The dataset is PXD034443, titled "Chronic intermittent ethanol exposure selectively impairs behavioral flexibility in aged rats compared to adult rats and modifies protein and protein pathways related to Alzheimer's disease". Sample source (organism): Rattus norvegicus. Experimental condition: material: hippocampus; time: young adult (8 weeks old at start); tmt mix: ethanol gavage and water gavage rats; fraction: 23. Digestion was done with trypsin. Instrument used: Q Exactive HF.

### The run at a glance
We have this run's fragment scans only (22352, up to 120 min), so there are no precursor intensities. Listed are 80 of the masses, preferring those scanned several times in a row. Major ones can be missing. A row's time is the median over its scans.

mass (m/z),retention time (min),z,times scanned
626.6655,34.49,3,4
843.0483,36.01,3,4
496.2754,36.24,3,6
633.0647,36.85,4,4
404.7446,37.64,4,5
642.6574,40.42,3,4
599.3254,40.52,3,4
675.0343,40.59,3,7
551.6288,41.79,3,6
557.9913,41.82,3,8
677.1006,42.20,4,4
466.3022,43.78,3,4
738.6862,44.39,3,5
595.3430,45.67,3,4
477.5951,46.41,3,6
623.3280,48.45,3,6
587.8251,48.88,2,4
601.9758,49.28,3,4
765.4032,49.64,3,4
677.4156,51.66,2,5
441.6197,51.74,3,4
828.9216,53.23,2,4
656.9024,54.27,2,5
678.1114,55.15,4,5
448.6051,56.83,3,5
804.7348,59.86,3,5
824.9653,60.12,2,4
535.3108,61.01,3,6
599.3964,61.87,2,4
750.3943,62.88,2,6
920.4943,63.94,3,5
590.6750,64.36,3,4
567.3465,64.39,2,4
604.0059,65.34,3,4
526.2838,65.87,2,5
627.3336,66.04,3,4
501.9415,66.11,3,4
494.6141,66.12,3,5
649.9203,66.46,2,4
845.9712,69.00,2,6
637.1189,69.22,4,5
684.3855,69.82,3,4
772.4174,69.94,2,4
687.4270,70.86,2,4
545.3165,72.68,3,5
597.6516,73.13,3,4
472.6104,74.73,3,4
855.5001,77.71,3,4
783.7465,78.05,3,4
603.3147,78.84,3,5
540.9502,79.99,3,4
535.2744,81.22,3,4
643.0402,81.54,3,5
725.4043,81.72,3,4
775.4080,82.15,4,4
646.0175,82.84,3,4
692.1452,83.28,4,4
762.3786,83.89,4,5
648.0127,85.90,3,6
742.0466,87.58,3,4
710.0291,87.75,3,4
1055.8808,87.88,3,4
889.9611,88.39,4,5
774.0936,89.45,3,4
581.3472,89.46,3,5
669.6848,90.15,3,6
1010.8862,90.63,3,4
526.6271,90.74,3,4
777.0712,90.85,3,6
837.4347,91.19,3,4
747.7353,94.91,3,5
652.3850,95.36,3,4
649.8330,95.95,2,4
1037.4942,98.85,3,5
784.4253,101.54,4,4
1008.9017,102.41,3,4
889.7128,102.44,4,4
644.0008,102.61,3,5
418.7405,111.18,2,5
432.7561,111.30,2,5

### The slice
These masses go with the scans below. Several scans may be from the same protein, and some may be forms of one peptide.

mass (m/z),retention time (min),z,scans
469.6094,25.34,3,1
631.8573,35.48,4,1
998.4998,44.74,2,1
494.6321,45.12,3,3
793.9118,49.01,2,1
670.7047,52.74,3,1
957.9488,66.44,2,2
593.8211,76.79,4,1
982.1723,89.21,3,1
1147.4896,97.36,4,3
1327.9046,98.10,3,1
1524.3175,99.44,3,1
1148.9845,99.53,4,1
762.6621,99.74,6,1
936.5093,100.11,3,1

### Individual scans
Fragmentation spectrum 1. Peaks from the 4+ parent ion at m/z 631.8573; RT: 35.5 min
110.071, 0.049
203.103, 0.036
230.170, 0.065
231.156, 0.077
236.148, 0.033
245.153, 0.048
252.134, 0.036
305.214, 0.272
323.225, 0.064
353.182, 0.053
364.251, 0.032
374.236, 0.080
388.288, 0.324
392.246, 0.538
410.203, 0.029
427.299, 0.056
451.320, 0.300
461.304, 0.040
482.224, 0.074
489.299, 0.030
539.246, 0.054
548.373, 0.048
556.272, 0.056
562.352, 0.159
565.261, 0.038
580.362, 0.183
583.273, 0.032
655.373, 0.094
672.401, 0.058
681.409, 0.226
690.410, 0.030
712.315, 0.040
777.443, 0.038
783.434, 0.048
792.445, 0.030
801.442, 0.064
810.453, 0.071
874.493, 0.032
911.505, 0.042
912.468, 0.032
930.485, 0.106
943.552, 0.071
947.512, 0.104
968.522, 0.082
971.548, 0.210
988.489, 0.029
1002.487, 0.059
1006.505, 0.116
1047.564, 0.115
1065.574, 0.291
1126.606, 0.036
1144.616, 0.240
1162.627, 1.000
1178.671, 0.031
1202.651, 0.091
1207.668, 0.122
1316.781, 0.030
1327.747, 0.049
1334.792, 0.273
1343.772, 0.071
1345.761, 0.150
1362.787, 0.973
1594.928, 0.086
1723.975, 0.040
Matched peaks: 451.320: y1, 580.362: y2, 681.409: y3, 810.453: y4, 911.505: y5, 968.522: y6, 1065.574: y7, 1162.627: y8, 1594.928: y9, 1723.975: y10, 392.246: b1, 489.299: b2, 801.442: b5, 930.485: b6, 1362.787: b7, 562.352: y2-H2O, 792.445: y4-H2O, 1047.564: y7-H2O, 1144.616: y8-H2O, 655.373: b4-H2O, 783.434: b5-H2O, 912.468: b6-H2O, 1345.761: b7-NH3, 364.251: a1, 461.304: a2, 1334.792: a7, 252.134: internal PPG, 353.182: internal PPGT, 410.203: internal PPSQ, 482.224: internal PPGTE, 539.246: internal PPSQE, 583.273: internal PPGTET, 672.401: internal QEK(+304.21)-H2O, 690.410: internal QEK(+304.21), 777.443: internal SQEK(+304.21), 874.493: internal PSQEK(+304.21), 971.548: internal PPSQEK(+304.21), 305.214: tag ion
Interpretation: (+304.21)-SPPSQEK(+304.21)PPGTETEK(+304.21)
Probability correct: 0.99
Could also be: none close

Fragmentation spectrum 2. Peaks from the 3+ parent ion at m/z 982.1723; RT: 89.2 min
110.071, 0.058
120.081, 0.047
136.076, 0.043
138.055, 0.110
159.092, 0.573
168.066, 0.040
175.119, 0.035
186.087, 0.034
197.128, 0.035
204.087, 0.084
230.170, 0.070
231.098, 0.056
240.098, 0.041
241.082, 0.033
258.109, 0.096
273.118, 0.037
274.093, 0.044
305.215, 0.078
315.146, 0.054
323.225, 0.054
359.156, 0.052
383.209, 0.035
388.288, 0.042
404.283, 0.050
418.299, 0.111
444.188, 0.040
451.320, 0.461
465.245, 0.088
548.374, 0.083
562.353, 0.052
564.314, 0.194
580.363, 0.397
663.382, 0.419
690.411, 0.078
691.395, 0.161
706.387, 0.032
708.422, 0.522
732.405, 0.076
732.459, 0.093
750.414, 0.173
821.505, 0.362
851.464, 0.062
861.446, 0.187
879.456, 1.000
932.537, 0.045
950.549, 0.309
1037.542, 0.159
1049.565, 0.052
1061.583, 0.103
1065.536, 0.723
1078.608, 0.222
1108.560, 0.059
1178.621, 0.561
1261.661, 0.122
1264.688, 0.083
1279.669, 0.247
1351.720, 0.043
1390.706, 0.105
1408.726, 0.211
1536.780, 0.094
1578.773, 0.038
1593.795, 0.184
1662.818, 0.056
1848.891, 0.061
Matched peaks: 451.320: y1, 580.363: y2, 708.422: y3, 821.505: y4, 950.549: y5, 1078.608: y6, 1264.688: y7, 1351.720: y8, 465.245: b1, 564.314: b2, 663.382: b3, 750.414: b4, 879.456: b5, 1065.536: b6, 1178.621: b7, 1279.669: b8, 1536.780: b10, 1593.795: b11, 562.353: y2-H2O, 690.411: y3-H2O, 691.395: y3-NH3, 932.537: y5-H2O, 1061.583: y6-NH3, 732.405: b4-H2O, 861.446: b5-H2O, 1261.661: b8-H2O, 1390.706: b9-H2O, 1662.818: b12-H2O, 1848.891: b13-H2O, 851.464: a5, 1037.542: a6, 186.087: internal QG, 231.098: internal TE, 240.098: internal EQ-H2O, 258.109: internal EQ, 273.118: internal QGS, 315.146: internal WQ, 359.156: internal TEQ, 444.188: internal WQE, 159.092: W immonium, 305.215: tag ion
Interpretation: (+304.21)-C(+57.02)VVSEWITEQGSWQEIQEK(+304.21)
Probability correct: 0.99
Could also be: none close

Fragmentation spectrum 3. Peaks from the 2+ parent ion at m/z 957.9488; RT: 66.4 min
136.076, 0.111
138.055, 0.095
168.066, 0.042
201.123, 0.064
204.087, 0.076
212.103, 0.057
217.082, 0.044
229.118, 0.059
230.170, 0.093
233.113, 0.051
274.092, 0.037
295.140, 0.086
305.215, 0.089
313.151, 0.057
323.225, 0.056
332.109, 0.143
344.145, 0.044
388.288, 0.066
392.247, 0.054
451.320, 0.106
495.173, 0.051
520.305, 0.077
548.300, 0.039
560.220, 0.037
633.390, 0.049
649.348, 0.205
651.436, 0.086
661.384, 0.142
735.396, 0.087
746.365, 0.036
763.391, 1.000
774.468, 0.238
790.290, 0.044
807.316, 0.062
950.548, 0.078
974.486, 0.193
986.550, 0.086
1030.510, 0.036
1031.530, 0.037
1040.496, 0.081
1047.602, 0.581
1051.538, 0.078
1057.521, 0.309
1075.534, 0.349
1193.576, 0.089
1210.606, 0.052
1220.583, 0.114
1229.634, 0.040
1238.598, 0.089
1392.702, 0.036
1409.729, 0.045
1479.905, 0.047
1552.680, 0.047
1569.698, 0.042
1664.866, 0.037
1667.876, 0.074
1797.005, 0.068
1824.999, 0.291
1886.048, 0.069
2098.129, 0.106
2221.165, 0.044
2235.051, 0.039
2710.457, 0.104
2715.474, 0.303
Matched peaks: 233.113: y2, 392.247: b1, 520.305: b2, 649.348: b3, 763.391: b4, 974.486: b6, 1075.534: b7, 1238.598: b8, 1569.698: b11, 746.365: b4-NH3, 1057.521: b7-H2O, 1220.583: b8-H2O, 1552.680: b11-NH3, 735.396: a4, 1210.606: a8, 295.140: internal PNT-H2O, 313.151: internal PNT, 332.109: internal SED, 344.145: internal DLD, 495.173: internal YSED, 136.076: Y immonium, 305.215: tag ion
Interpretation: (+304.21)-SQENPNTYSEDLDV
Probability correct: 0.99
Could also be: none close

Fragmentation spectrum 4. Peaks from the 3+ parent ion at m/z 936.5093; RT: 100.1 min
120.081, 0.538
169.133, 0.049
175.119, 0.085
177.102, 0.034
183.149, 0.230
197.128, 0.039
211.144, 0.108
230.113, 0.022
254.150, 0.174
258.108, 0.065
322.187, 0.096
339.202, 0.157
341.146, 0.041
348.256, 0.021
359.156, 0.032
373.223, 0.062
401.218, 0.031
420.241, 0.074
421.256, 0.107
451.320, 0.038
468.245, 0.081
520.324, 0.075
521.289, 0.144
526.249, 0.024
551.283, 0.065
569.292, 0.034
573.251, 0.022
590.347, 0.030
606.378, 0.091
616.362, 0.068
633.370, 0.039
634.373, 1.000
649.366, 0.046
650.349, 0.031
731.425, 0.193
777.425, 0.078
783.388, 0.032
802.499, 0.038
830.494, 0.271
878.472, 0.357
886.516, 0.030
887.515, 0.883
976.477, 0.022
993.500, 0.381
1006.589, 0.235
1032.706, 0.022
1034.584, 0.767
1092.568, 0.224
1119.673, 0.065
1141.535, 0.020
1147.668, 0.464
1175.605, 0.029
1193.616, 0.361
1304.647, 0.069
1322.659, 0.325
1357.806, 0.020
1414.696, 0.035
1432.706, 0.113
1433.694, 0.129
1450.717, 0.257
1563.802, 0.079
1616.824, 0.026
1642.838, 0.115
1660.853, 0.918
Matched peaks: 175.119: y1, 322.187: y2, 421.256: y3, 520.324: y4, 649.366: y5, 777.425: y6, 878.472: y7, 993.500: y8, 1092.568: y9, 1193.616: y10, 1322.659: y11, 1450.717: y12, 1563.802: y13, 1660.853: y14, 420.241: b1, 521.289: b2, 634.373: b3, 731.425: b4, 830.494: b5, 887.515: b6, 1034.584: b7, 1147.668: b8, 1357.806: b10, 976.477: y8-NH3, 1175.605: y10-H2O, 1304.647: y11-H2O, 1432.706: y12-H2O, 1433.694: y12-NH3, 1642.838: y14-H2O, 616.362: b3-H2O, 606.378: a3, 802.499: a5, 1006.589: a7, 1119.673: a8, 169.133: internal PV-CO, 183.149: internal LP-CO, 197.128: internal PV, 211.144: internal LP, 230.113: internal TQ, 254.150: internal PVG, 258.108: internal QE, 339.202: internal PIQ, 341.146: internal QET-H2O, 359.156: internal QET, 401.218: internal PVGF, 468.245: internal PIQE, 569.292: internal PIQET, 120.081: F immonium
Interpretation: (+304.21)-DTLPVGFIPIQETVDTQEVVFR
Probability correct: 0.99
Could also be: none close

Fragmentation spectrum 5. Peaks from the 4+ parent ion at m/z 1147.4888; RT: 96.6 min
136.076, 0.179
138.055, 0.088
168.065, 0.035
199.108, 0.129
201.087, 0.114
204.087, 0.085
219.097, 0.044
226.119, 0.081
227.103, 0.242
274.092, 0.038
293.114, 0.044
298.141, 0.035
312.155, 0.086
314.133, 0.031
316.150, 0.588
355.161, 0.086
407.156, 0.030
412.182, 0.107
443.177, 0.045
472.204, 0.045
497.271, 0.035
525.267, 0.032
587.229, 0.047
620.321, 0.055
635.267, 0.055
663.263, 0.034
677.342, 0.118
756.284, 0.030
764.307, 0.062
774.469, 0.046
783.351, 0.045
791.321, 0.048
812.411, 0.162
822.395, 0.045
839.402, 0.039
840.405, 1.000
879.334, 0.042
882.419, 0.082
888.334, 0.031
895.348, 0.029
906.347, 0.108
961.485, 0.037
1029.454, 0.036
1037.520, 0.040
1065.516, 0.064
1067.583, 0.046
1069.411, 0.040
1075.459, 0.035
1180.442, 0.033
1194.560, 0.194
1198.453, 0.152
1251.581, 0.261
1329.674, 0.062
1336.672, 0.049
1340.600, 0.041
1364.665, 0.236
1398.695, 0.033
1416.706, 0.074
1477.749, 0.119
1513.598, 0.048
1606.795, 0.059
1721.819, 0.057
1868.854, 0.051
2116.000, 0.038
Matched peaks: 219.097: y2, 316.150: y3, 1513.598: y13, 620.321: b3, 677.342: b4, 840.405: b5, 1065.516: b7, 1194.560: b8, 1251.581: b9, 1364.665: b10, 1477.749: b11, 1606.795: b12, 1721.819: b13, 1868.854: b14, 201.087: y2-H2O, 298.141: y3-H2O, 822.395: b5-H2O, 2116.000: b17-CH4SO, 812.411: a5, 1037.520: a7, 1336.672: a10, 199.108: internal EP-CO, 226.119: internal PQ, 227.103: internal EP, 293.114: internal YE, 312.155: internal PVD, 314.133: internal PSE, 355.161: internal PQE, 407.156: internal YQD, 412.182: internal PQEG, 443.177: internal PSEE, 472.204: internal PSSEA, 525.267: internal PQEGI, 635.267: internal PSSEAY, 663.263: internal PSEEGY, 136.076: Y immonium
Interpretation: (+304.21)-GEEGYPQEGILEDM(+15.99)PVDPSSEAYEMPSEEGYQDYEPEA
Probability correct: 0.85
Could also be: (+304.21)-GEEGYPQEGILEDMPVDPSSEAYEM(+15.99)PSEEGYQDYEPEA, 0.05
The peaks do not settle the modification site.

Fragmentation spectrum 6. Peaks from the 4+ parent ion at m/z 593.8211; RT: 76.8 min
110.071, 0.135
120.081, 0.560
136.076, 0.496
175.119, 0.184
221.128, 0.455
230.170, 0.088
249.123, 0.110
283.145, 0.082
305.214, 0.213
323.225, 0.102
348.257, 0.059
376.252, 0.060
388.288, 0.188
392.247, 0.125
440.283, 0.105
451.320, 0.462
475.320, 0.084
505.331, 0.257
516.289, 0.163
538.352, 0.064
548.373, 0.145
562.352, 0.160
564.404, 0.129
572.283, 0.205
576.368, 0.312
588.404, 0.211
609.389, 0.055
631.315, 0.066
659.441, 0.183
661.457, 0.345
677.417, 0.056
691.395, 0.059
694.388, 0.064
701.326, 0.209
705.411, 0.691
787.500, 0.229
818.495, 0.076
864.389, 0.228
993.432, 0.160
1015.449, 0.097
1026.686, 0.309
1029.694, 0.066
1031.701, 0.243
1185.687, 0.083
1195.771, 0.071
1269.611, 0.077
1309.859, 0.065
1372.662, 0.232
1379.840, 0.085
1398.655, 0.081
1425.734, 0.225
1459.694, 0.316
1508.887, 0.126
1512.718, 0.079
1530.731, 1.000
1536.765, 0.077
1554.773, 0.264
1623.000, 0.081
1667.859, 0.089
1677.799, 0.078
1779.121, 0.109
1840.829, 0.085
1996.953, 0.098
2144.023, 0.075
Matched peaks: 175.119: y1, 572.283: y4, 701.326: y5, 864.389: y6, 993.432: y7, 1425.734: y8, 1554.773: y9, 1667.859: y10, 392.247: b1, 505.331: b2, 576.368: b3, 705.411: b4, 818.495: b5, 1379.840: b7, 1508.887: b8, 1536.765: y9-H2O, 548.373: a3, 677.417: a4, 691.395: internal EK(+304.21)E, 120.081: F immonium, 136.076: Y immonium, 305.214: tag ion
Interpretation: (+304.21)-SLAEIEK(+304.21)EYEYSFR
Probability correct: 0.99
Could also be: none close

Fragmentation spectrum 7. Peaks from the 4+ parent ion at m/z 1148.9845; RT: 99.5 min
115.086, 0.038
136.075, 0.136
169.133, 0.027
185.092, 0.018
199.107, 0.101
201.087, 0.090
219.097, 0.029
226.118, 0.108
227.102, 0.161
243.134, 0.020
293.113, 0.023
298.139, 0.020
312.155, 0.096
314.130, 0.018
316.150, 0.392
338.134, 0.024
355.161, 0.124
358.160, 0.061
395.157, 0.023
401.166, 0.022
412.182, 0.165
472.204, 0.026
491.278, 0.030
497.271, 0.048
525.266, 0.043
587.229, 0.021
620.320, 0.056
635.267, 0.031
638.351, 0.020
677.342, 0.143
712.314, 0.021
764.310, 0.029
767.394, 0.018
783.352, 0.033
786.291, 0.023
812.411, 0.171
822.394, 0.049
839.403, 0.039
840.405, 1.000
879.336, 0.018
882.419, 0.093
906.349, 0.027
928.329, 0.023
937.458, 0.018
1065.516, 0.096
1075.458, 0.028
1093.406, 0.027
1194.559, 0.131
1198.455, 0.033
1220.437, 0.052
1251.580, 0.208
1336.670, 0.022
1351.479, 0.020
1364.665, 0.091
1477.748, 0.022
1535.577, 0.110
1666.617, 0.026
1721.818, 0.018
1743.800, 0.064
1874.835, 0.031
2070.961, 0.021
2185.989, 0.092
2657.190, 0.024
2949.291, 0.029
Matched peaks: 219.097: y2, 316.150: y3, 491.278: b2, 620.320: b3, 677.342: b4, 840.405: b5, 937.458: b6, 1065.516: b7, 1194.559: b8, 1251.580: b9, 1364.665: b10, 1477.748: b11, 1743.800: b13, 1874.835: b14, 2070.961: b16, 2185.989: b17, 2657.190: b22, 2949.291: b24, 201.087: y2-H2O, 298.139: y3-H2O, 822.394: b5-H2O, 812.411: a5, 1336.670: a10, 185.092: internal PS, 199.107: internal EP-CO, 226.118: internal PQ, 227.102: internal EP, 293.113: internal YE, 312.155: internal PVD, 355.161: internal PQE, 401.166: internal PSSE, 412.182: internal PQEG, 472.204: internal PSSEA, 525.266: internal PQEGI, 635.267: internal PSSEAY, 638.351: internal PQEGIL, 136.075: Y immonium
Interpretation: (+304.21)-GEEGYPQEGILEDMPVDPSSEAYEMPSEEGYQDYEPEA plus a sodium ion in place of a proton (+21.982 Da), site not determined
Probability correct: 0.40
Could also be: something else, 0.60

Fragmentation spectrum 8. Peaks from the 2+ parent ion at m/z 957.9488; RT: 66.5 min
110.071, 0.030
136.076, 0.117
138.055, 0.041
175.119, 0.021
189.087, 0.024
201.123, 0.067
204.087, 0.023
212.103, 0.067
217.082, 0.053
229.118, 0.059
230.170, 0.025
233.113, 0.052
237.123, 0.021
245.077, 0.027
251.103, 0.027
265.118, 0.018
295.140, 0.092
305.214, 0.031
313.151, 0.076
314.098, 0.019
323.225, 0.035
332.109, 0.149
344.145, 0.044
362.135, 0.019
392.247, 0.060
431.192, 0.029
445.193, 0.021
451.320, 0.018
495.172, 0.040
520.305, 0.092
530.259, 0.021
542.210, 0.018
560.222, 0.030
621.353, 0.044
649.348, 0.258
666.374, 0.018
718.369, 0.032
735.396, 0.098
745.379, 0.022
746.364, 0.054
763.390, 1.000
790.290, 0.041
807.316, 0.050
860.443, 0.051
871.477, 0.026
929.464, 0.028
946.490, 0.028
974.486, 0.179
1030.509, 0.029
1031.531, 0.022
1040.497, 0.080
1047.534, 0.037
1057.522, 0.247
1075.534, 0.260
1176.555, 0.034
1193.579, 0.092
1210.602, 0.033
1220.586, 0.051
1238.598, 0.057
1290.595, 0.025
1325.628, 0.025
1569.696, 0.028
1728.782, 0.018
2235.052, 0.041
The same precursor as scan 3 and at about the same time. The peaks in common include scan 3's b2, b3, b4, b6, b7, b8, b11 and y2.
Matched peaks: 233.113: y2, 392.247: b1, 520.305: b2, 649.348: b3, 763.390: b4, 860.443: b5, 974.486: b6, 1075.534: b7, 1238.598: b8, 1325.628: b9, 1569.696: b11, 745.379: b4-H2O, 746.364: b4-NH3, 1057.522: b7-H2O, 1220.586: b8-H2O, 621.353: a3, 735.396: a4, 946.490: a6, 1047.534: a7, 1210.602: a8, 189.087: internal SE-CO, 201.123: internal DL-CO, 212.103: internal NP, 217.082: internal SE, 229.118: internal DL, 237.123: internal TY-CO, 245.077: internal ED, 251.103: internal YS, 265.118: internal TY, 295.140: internal PNT-H2O, 313.151: internal PNT, 314.098: internal SED-H2O, 332.109: internal SED, 344.145: internal DLD, 445.193: internal SEDL, 495.172: internal YSED, 136.076: Y immonium, 305.214: tag ion
Interpretation: (+304.21)-SQENPNTYSEDLDV
Probability correct: 0.99
Could also be: none close

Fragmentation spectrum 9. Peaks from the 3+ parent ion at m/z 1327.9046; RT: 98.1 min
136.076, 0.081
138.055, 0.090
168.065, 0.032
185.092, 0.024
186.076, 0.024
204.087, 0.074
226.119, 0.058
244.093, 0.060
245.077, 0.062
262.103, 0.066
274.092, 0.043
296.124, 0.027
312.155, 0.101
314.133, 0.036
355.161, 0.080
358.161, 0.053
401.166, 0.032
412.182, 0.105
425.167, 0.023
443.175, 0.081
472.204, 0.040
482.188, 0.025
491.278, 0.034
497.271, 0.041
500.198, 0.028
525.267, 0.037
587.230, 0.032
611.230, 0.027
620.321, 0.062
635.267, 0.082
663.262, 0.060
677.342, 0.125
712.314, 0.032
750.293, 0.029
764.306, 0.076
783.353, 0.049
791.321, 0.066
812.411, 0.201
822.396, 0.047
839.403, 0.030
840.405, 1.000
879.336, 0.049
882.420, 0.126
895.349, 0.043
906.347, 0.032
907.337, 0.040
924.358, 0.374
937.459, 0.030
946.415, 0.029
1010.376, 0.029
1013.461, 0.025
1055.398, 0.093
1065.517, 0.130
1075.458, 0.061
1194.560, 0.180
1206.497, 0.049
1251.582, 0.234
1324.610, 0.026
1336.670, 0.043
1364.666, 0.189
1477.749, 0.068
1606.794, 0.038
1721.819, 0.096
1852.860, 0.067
Against scan 5, this peptide measures about 605.23 Da lighter. The peaks in common include that scan's b5, b7, b8, b9, b10, b11, b12 and b13.
Matched peaks: 262.103: y2, 425.167: y3, 482.188: y4, 611.230: y5, 924.358: y8, 1055.398: y9, 491.278: b2, 620.321: b3, 677.342: b4, 840.405: b5, 937.459: b6, 1065.517: b7, 1194.560: b8, 1251.582: b9, 1364.666: b10, 1477.749: b11, 1606.794: b12, 1721.819: b13, 1852.860: b14, 244.093: y2-H2O, 245.077: y2-NH3, 906.347: y8-H2O, 907.337: y8-NH3, 822.396: b5-H2O, 812.411: a5, 1336.670: a10, 185.092: internal PS, 226.119: internal PQ, 296.124: internal PSE-H2O, 312.155: internal PVD, 314.133: internal PSE, 355.161: internal PQE, 358.161: internal LED, 401.166: internal PSSE, 412.182: internal PQEG, 443.175: internal PSEE, 472.204: internal PSSEA, 500.198: internal PSEEG, 525.267: internal PQEGI, 635.267: internal PSSEAY, 663.262: internal PSEEGY, 136.076: Y immonium
Interpretation: (+304.21)-GEEGYPQEGILEDMPVDPSSEAYEMPSEEGYQD
Probability correct: 0.99
Could also be: none close

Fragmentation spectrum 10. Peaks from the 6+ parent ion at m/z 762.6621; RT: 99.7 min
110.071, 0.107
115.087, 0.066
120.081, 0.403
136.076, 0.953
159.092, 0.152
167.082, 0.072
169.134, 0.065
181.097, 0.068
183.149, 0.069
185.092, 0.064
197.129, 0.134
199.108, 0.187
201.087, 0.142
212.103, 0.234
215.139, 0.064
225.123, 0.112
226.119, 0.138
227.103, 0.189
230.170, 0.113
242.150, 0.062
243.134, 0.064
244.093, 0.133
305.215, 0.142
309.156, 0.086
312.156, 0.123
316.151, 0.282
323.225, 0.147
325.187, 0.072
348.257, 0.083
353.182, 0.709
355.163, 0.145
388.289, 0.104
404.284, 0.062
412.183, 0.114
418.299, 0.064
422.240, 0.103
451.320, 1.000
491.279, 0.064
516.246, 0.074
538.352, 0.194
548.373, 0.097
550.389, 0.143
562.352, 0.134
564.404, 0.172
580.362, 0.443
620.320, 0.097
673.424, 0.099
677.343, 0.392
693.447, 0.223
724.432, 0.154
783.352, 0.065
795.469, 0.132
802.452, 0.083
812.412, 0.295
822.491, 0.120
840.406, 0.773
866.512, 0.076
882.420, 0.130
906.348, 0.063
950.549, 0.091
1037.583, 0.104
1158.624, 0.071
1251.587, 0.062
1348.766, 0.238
Compared with scan 5, the neutral mass is about 16.00 Da lighter. Shared peaks include scan 5's b3, b4, b5, b9 and y3.
Matched peaks: 316.151: y3, 491.279: b2, 620.320: b3, 677.343: b4, 840.406: b5, 1251.587: b9, 201.087: y2-H2O, 812.412: a5, 312.156: internal PVD, 355.163: internal PQE, 412.183: internal PQEG, 136.076: Y immonium, 305.215: tag ion
Interpretation: (+304.21)-GEEGYPQEGILEDMPVDPSSEAYEMPSEEGYQDYEPEA
Probability correct: 0.60
Could also be: something else, 0.40

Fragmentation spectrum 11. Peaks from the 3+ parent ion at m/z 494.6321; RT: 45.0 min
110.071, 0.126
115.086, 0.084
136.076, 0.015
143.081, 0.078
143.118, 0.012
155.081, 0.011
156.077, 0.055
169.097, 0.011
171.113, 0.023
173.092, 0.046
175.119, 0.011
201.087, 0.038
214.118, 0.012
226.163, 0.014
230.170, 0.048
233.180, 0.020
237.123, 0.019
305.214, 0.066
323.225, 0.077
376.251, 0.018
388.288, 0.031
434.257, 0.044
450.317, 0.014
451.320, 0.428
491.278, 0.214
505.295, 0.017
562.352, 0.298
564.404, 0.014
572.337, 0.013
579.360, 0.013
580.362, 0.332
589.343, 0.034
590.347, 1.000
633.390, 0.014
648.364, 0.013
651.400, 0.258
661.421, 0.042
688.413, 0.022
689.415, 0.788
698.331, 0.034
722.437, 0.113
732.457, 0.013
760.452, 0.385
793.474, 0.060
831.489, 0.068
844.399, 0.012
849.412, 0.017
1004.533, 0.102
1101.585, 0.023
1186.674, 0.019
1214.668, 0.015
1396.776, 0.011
Matched peaks: 451.320: y1, 226.163: y1++, 580.362: y2, 651.400: y3, 722.437: y4, 793.474: y5, 434.257: b1, 491.278: b2, 590.347: b3, 689.415: b4, 760.452: b5, 831.489: b6, 633.390: y3-H2O, 572.337: b3-H2O, 562.352: a3, 661.421: a4, 732.457: a5, 115.086: internal AA-CO, 143.081: internal AA, 143.118: internal VA-CO, 171.113: internal VA, 173.092: internal AE-CO, 201.087: internal AE, 214.118: internal AAA, 305.214: tag ion
Interpretation: (+304.21)-EGVVAAAEK(+304.21)
Probability correct: 0.99
Could also be: none close

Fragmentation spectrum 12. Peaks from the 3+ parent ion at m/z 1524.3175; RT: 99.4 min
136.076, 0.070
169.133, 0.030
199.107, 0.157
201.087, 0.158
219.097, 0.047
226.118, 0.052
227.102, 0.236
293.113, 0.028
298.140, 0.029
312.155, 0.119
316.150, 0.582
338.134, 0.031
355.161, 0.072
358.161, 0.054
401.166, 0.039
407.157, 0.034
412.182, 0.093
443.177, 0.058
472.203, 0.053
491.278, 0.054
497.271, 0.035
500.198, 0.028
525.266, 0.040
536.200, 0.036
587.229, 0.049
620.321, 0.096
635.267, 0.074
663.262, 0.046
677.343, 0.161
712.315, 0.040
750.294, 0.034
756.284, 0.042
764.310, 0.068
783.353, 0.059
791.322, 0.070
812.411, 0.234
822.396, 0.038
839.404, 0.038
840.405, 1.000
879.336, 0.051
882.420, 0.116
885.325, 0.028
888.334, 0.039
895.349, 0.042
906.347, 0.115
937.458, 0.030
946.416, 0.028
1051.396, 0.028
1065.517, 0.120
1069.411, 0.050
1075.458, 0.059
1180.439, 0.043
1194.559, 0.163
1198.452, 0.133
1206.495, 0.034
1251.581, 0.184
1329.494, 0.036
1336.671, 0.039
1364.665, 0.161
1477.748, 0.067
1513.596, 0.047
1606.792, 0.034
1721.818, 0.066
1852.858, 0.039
Against scan 5, this peptide measures about 16.00 Da lighter. The peaks in common include that scan's b9, b10, b11, b12, b13, y2, y3 and y13. Shifted by that mass: scan 5's b14 to 1852.858.
Matched peaks: 219.097: y2, 316.150: y3, 1513.596: y13, 491.278: b2, 620.321: b3, 677.343: b4, 840.405: b5, 937.458: b6, 1065.517: b7, 1194.559: b8, 1251.581: b9, 1364.665: b10, 1477.748: b11, 1606.792: b12, 1721.818: b13, 1852.858: b14, 201.087: y2-H2O, 298.140: y3-H2O, 822.396: b5-H2O, 812.411: a5, 1336.671: a10, 199.107: internal EP-CO, 226.118: internal PQ, 227.102: internal EP, 293.113: internal YE, 312.155: internal PVD, 355.161: internal PQE, 358.161: internal LED, 401.166: internal PSSE, 407.157: internal YQD, 412.182: internal PQEG, 443.177: internal PSEE, 472.203: internal PSSEA, 500.198: internal PSEEG, 525.266: internal PQEGI, 536.200: internal QDYE, 635.267: internal PSSEAY, 663.262: internal PSEEGY, 136.076: Y immonium
Interpretation: (+304.21)-GEEGYPQEGILEDMPVDPSSEAYEMPSEEGYQDYEPEA
Probability correct: 0.90
Could also be: none close

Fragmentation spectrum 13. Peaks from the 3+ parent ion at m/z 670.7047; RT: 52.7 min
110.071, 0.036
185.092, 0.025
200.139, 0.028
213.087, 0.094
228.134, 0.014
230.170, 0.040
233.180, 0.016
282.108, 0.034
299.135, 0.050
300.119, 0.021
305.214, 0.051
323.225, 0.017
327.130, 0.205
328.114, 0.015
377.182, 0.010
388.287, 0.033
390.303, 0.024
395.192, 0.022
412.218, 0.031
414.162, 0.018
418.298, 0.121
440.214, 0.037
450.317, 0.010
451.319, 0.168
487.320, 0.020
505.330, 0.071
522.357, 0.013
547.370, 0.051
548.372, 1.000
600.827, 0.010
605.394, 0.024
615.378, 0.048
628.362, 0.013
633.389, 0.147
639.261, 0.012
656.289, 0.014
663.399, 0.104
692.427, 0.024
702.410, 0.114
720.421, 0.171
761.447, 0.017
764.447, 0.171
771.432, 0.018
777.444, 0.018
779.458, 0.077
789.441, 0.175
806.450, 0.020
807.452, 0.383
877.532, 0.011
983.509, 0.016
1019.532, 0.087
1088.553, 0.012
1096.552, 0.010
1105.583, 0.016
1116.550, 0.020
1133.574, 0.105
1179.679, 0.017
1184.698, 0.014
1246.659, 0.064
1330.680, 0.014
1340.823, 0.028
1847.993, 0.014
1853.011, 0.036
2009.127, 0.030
Matched peaks: 451.319: y1, 548.372: y2, 663.399: y3, 764.447: y4, 877.532: y5, 418.298: b1, 505.330: b2, 633.389: b3, 720.421: b4, 807.452: b5, 1019.532: b7, 1133.574: b8, 1246.659: b9, 487.320: b2-H2O, 615.378: b3-H2O, 702.410: b4-H2O, 789.441: b5-H2O, 1116.550: b8-NH3, 1330.680: b10-NH3, 390.303: a1, 605.394: a3, 692.427: a4, 779.458: a5, 1105.583: a8, 185.092: internal SP, 200.139: internal NI-CO, 213.087: internal PD, 228.134: internal NI, 282.108: internal SPD-H2O, 300.119: internal SPD, 327.130: internal PDN, 414.162: internal SPDN, 440.214: internal PDNI, 656.289: internal PDNITD, 305.214: tag ion
Interpretation: (+304.21)-LSQSSPDNITDPK(+304.21)
Probability correct: 0.99
Could also be: none close

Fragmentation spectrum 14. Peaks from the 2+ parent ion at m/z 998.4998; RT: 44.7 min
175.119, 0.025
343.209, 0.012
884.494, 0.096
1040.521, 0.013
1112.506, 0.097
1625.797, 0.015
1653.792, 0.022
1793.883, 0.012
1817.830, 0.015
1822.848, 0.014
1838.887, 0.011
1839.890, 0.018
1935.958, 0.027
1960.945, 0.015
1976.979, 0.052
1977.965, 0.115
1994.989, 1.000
Matched peaks: 175.119: y1, 343.209: y3, 884.494: y9, 1112.506: b7, 1653.792: b13, 1625.797: a13
Interpretation: (+304.21)-AWGNNQDGVVASQPAR plus a sodium ion in place of a proton (+21.982 Da), site not determined
Probability correct: 0.40
Could also be: something else, 0.60

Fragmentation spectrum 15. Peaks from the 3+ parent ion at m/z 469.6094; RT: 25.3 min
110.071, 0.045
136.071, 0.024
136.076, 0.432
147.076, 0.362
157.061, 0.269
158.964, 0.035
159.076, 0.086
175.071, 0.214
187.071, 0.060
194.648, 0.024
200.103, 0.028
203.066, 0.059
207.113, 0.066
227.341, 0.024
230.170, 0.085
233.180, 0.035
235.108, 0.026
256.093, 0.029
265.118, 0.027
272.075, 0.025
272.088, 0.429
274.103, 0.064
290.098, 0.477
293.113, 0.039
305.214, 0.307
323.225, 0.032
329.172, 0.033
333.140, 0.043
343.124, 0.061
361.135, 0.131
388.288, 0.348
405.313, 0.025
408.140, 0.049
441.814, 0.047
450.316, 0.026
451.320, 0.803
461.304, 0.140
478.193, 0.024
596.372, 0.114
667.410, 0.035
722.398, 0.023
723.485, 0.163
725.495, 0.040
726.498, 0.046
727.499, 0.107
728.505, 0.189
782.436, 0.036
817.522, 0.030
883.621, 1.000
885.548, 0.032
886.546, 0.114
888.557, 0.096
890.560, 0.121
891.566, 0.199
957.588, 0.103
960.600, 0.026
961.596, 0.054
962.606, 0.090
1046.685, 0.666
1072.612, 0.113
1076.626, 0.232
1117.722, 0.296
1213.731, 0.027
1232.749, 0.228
Matched peaks: 451.320: y1, 883.621: y2, 1046.685: y3, 1117.722: y4, 1232.749: y5, 175.071: b2, 290.098: b3, 361.135: b4, 157.061: b2-H2O, 272.088: b3-H2O, 343.124: b4-H2O, 147.076: a2, 333.140: a4, 159.076: internal DA-CO, 187.071: internal DA, 203.066: internal SD, 207.113: internal AY-CO, 235.108: internal AY, 256.093: internal SDA-H2O, 274.103: internal SDA, 596.372: internal YK(+304.21), 667.410: internal AYK(+304.21), 782.436: internal DAYK(+304.21), 136.076: Y immonium, 305.214: tag ion
Interpretation: SSDAYK(+304.21)K(+304.21)
Probability correct: 0.95
Could also be: none close

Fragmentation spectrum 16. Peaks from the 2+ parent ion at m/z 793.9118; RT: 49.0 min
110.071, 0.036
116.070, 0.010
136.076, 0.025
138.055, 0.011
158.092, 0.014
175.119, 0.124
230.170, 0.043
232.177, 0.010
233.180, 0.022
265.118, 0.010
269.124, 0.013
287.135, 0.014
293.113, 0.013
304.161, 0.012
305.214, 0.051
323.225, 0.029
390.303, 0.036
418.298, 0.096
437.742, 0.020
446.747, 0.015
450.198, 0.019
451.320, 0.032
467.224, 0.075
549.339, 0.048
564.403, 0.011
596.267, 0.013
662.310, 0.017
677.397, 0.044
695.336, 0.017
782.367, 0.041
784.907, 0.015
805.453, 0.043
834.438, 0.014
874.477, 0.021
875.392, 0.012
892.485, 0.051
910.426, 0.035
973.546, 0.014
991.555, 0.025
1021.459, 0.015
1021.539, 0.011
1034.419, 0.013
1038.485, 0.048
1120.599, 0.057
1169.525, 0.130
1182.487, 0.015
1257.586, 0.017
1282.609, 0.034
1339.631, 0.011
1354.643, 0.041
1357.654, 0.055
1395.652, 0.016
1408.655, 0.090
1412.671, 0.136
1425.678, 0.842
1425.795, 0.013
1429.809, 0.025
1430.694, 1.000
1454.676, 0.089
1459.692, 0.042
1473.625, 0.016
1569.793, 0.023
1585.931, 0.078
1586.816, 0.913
Matched peaks: no assignments
Interpretation: no confident match

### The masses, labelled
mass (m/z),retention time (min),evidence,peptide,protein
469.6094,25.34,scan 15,SSDAYK(+304.21)K(+304.21),Snap25
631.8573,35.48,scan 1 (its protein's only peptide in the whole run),(+304.21)-SPPSQEK(+304.21)PPGTETEK(+304.21),Tmem186 (rests on one peptide)
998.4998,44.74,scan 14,"(+304.21)-AWGNNQDGVVASQPAR and a sodium ion in place of a proton (+21.982 Da), position not fixed by the fragments (only a guess)","Snap25, if the peptide is right"
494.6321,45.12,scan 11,(+304.21)-EGVVAAAEK(+304.21),Snca (or a close relative)
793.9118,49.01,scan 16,unknown,-
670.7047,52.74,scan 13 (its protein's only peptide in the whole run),(+304.21)-LSQSSPDNITDPK(+304.21),Camsap2 (rests on one peptide)
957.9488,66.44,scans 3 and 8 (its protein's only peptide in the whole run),(+304.21)-SQENPNTYSEDLDV,Pdyn (rests on one peptide)
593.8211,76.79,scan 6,(+304.21)-SLAEIEK(+304.21)EYEYSFR,Mvb12b
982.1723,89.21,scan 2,(+304.21)-C(+57.02)VVSEWITEQGSWQEIQEK(+304.21),Ptgfrn
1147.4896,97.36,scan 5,(+304.21)-GEEGYPQEGILEDM(+15.99)PVDPSSEAYEMPSEEGYQDYEPEA (site uncertain),Snca
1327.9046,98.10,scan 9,(+304.21)-GEEGYPQEGILEDMPVDPSSEAYEMPSEEGYQD,Snca
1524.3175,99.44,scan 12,(+304.21)-GEEGYPQEGILEDMPVDPSSEAYEMPSEEGYQDYEPEA,Snca
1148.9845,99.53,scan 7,(+304.21)-GEEGYPQEGILEDMPVDPSSEAYEMPSEEGYQDYEPEA with a sodium ion in place of a proton (+21.982 Da) (unlocalised) (only a guess),"Snca, if the peptide is right"
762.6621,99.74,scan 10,(+304.21)-GEEGYPQEGILEDMPVDPSSEAYEMPSEEGYQDYEPEA (uncertain),"Snca, if the peptide is right"
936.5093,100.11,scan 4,(+304.21)-DTLPVGFIPIQETVDTQEVVFR,Mvb12b

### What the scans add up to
- Scans 4 and 6: 2 peptides of Multivesicular body subunit 12B (Mvb12b, A0ABK0L6V2). These scans cover residues 123-144 and 286-299 of its 321 residues.
- Scans 5, 9, 11 and 12: 3 peptides of Alpha-synuclein (Snca, P37377). These scans cover residues 13-21 and 103-140 of its 140 residues. 1 of the peptides could also come from a close relative. Scans 7 and 10 may belong here too.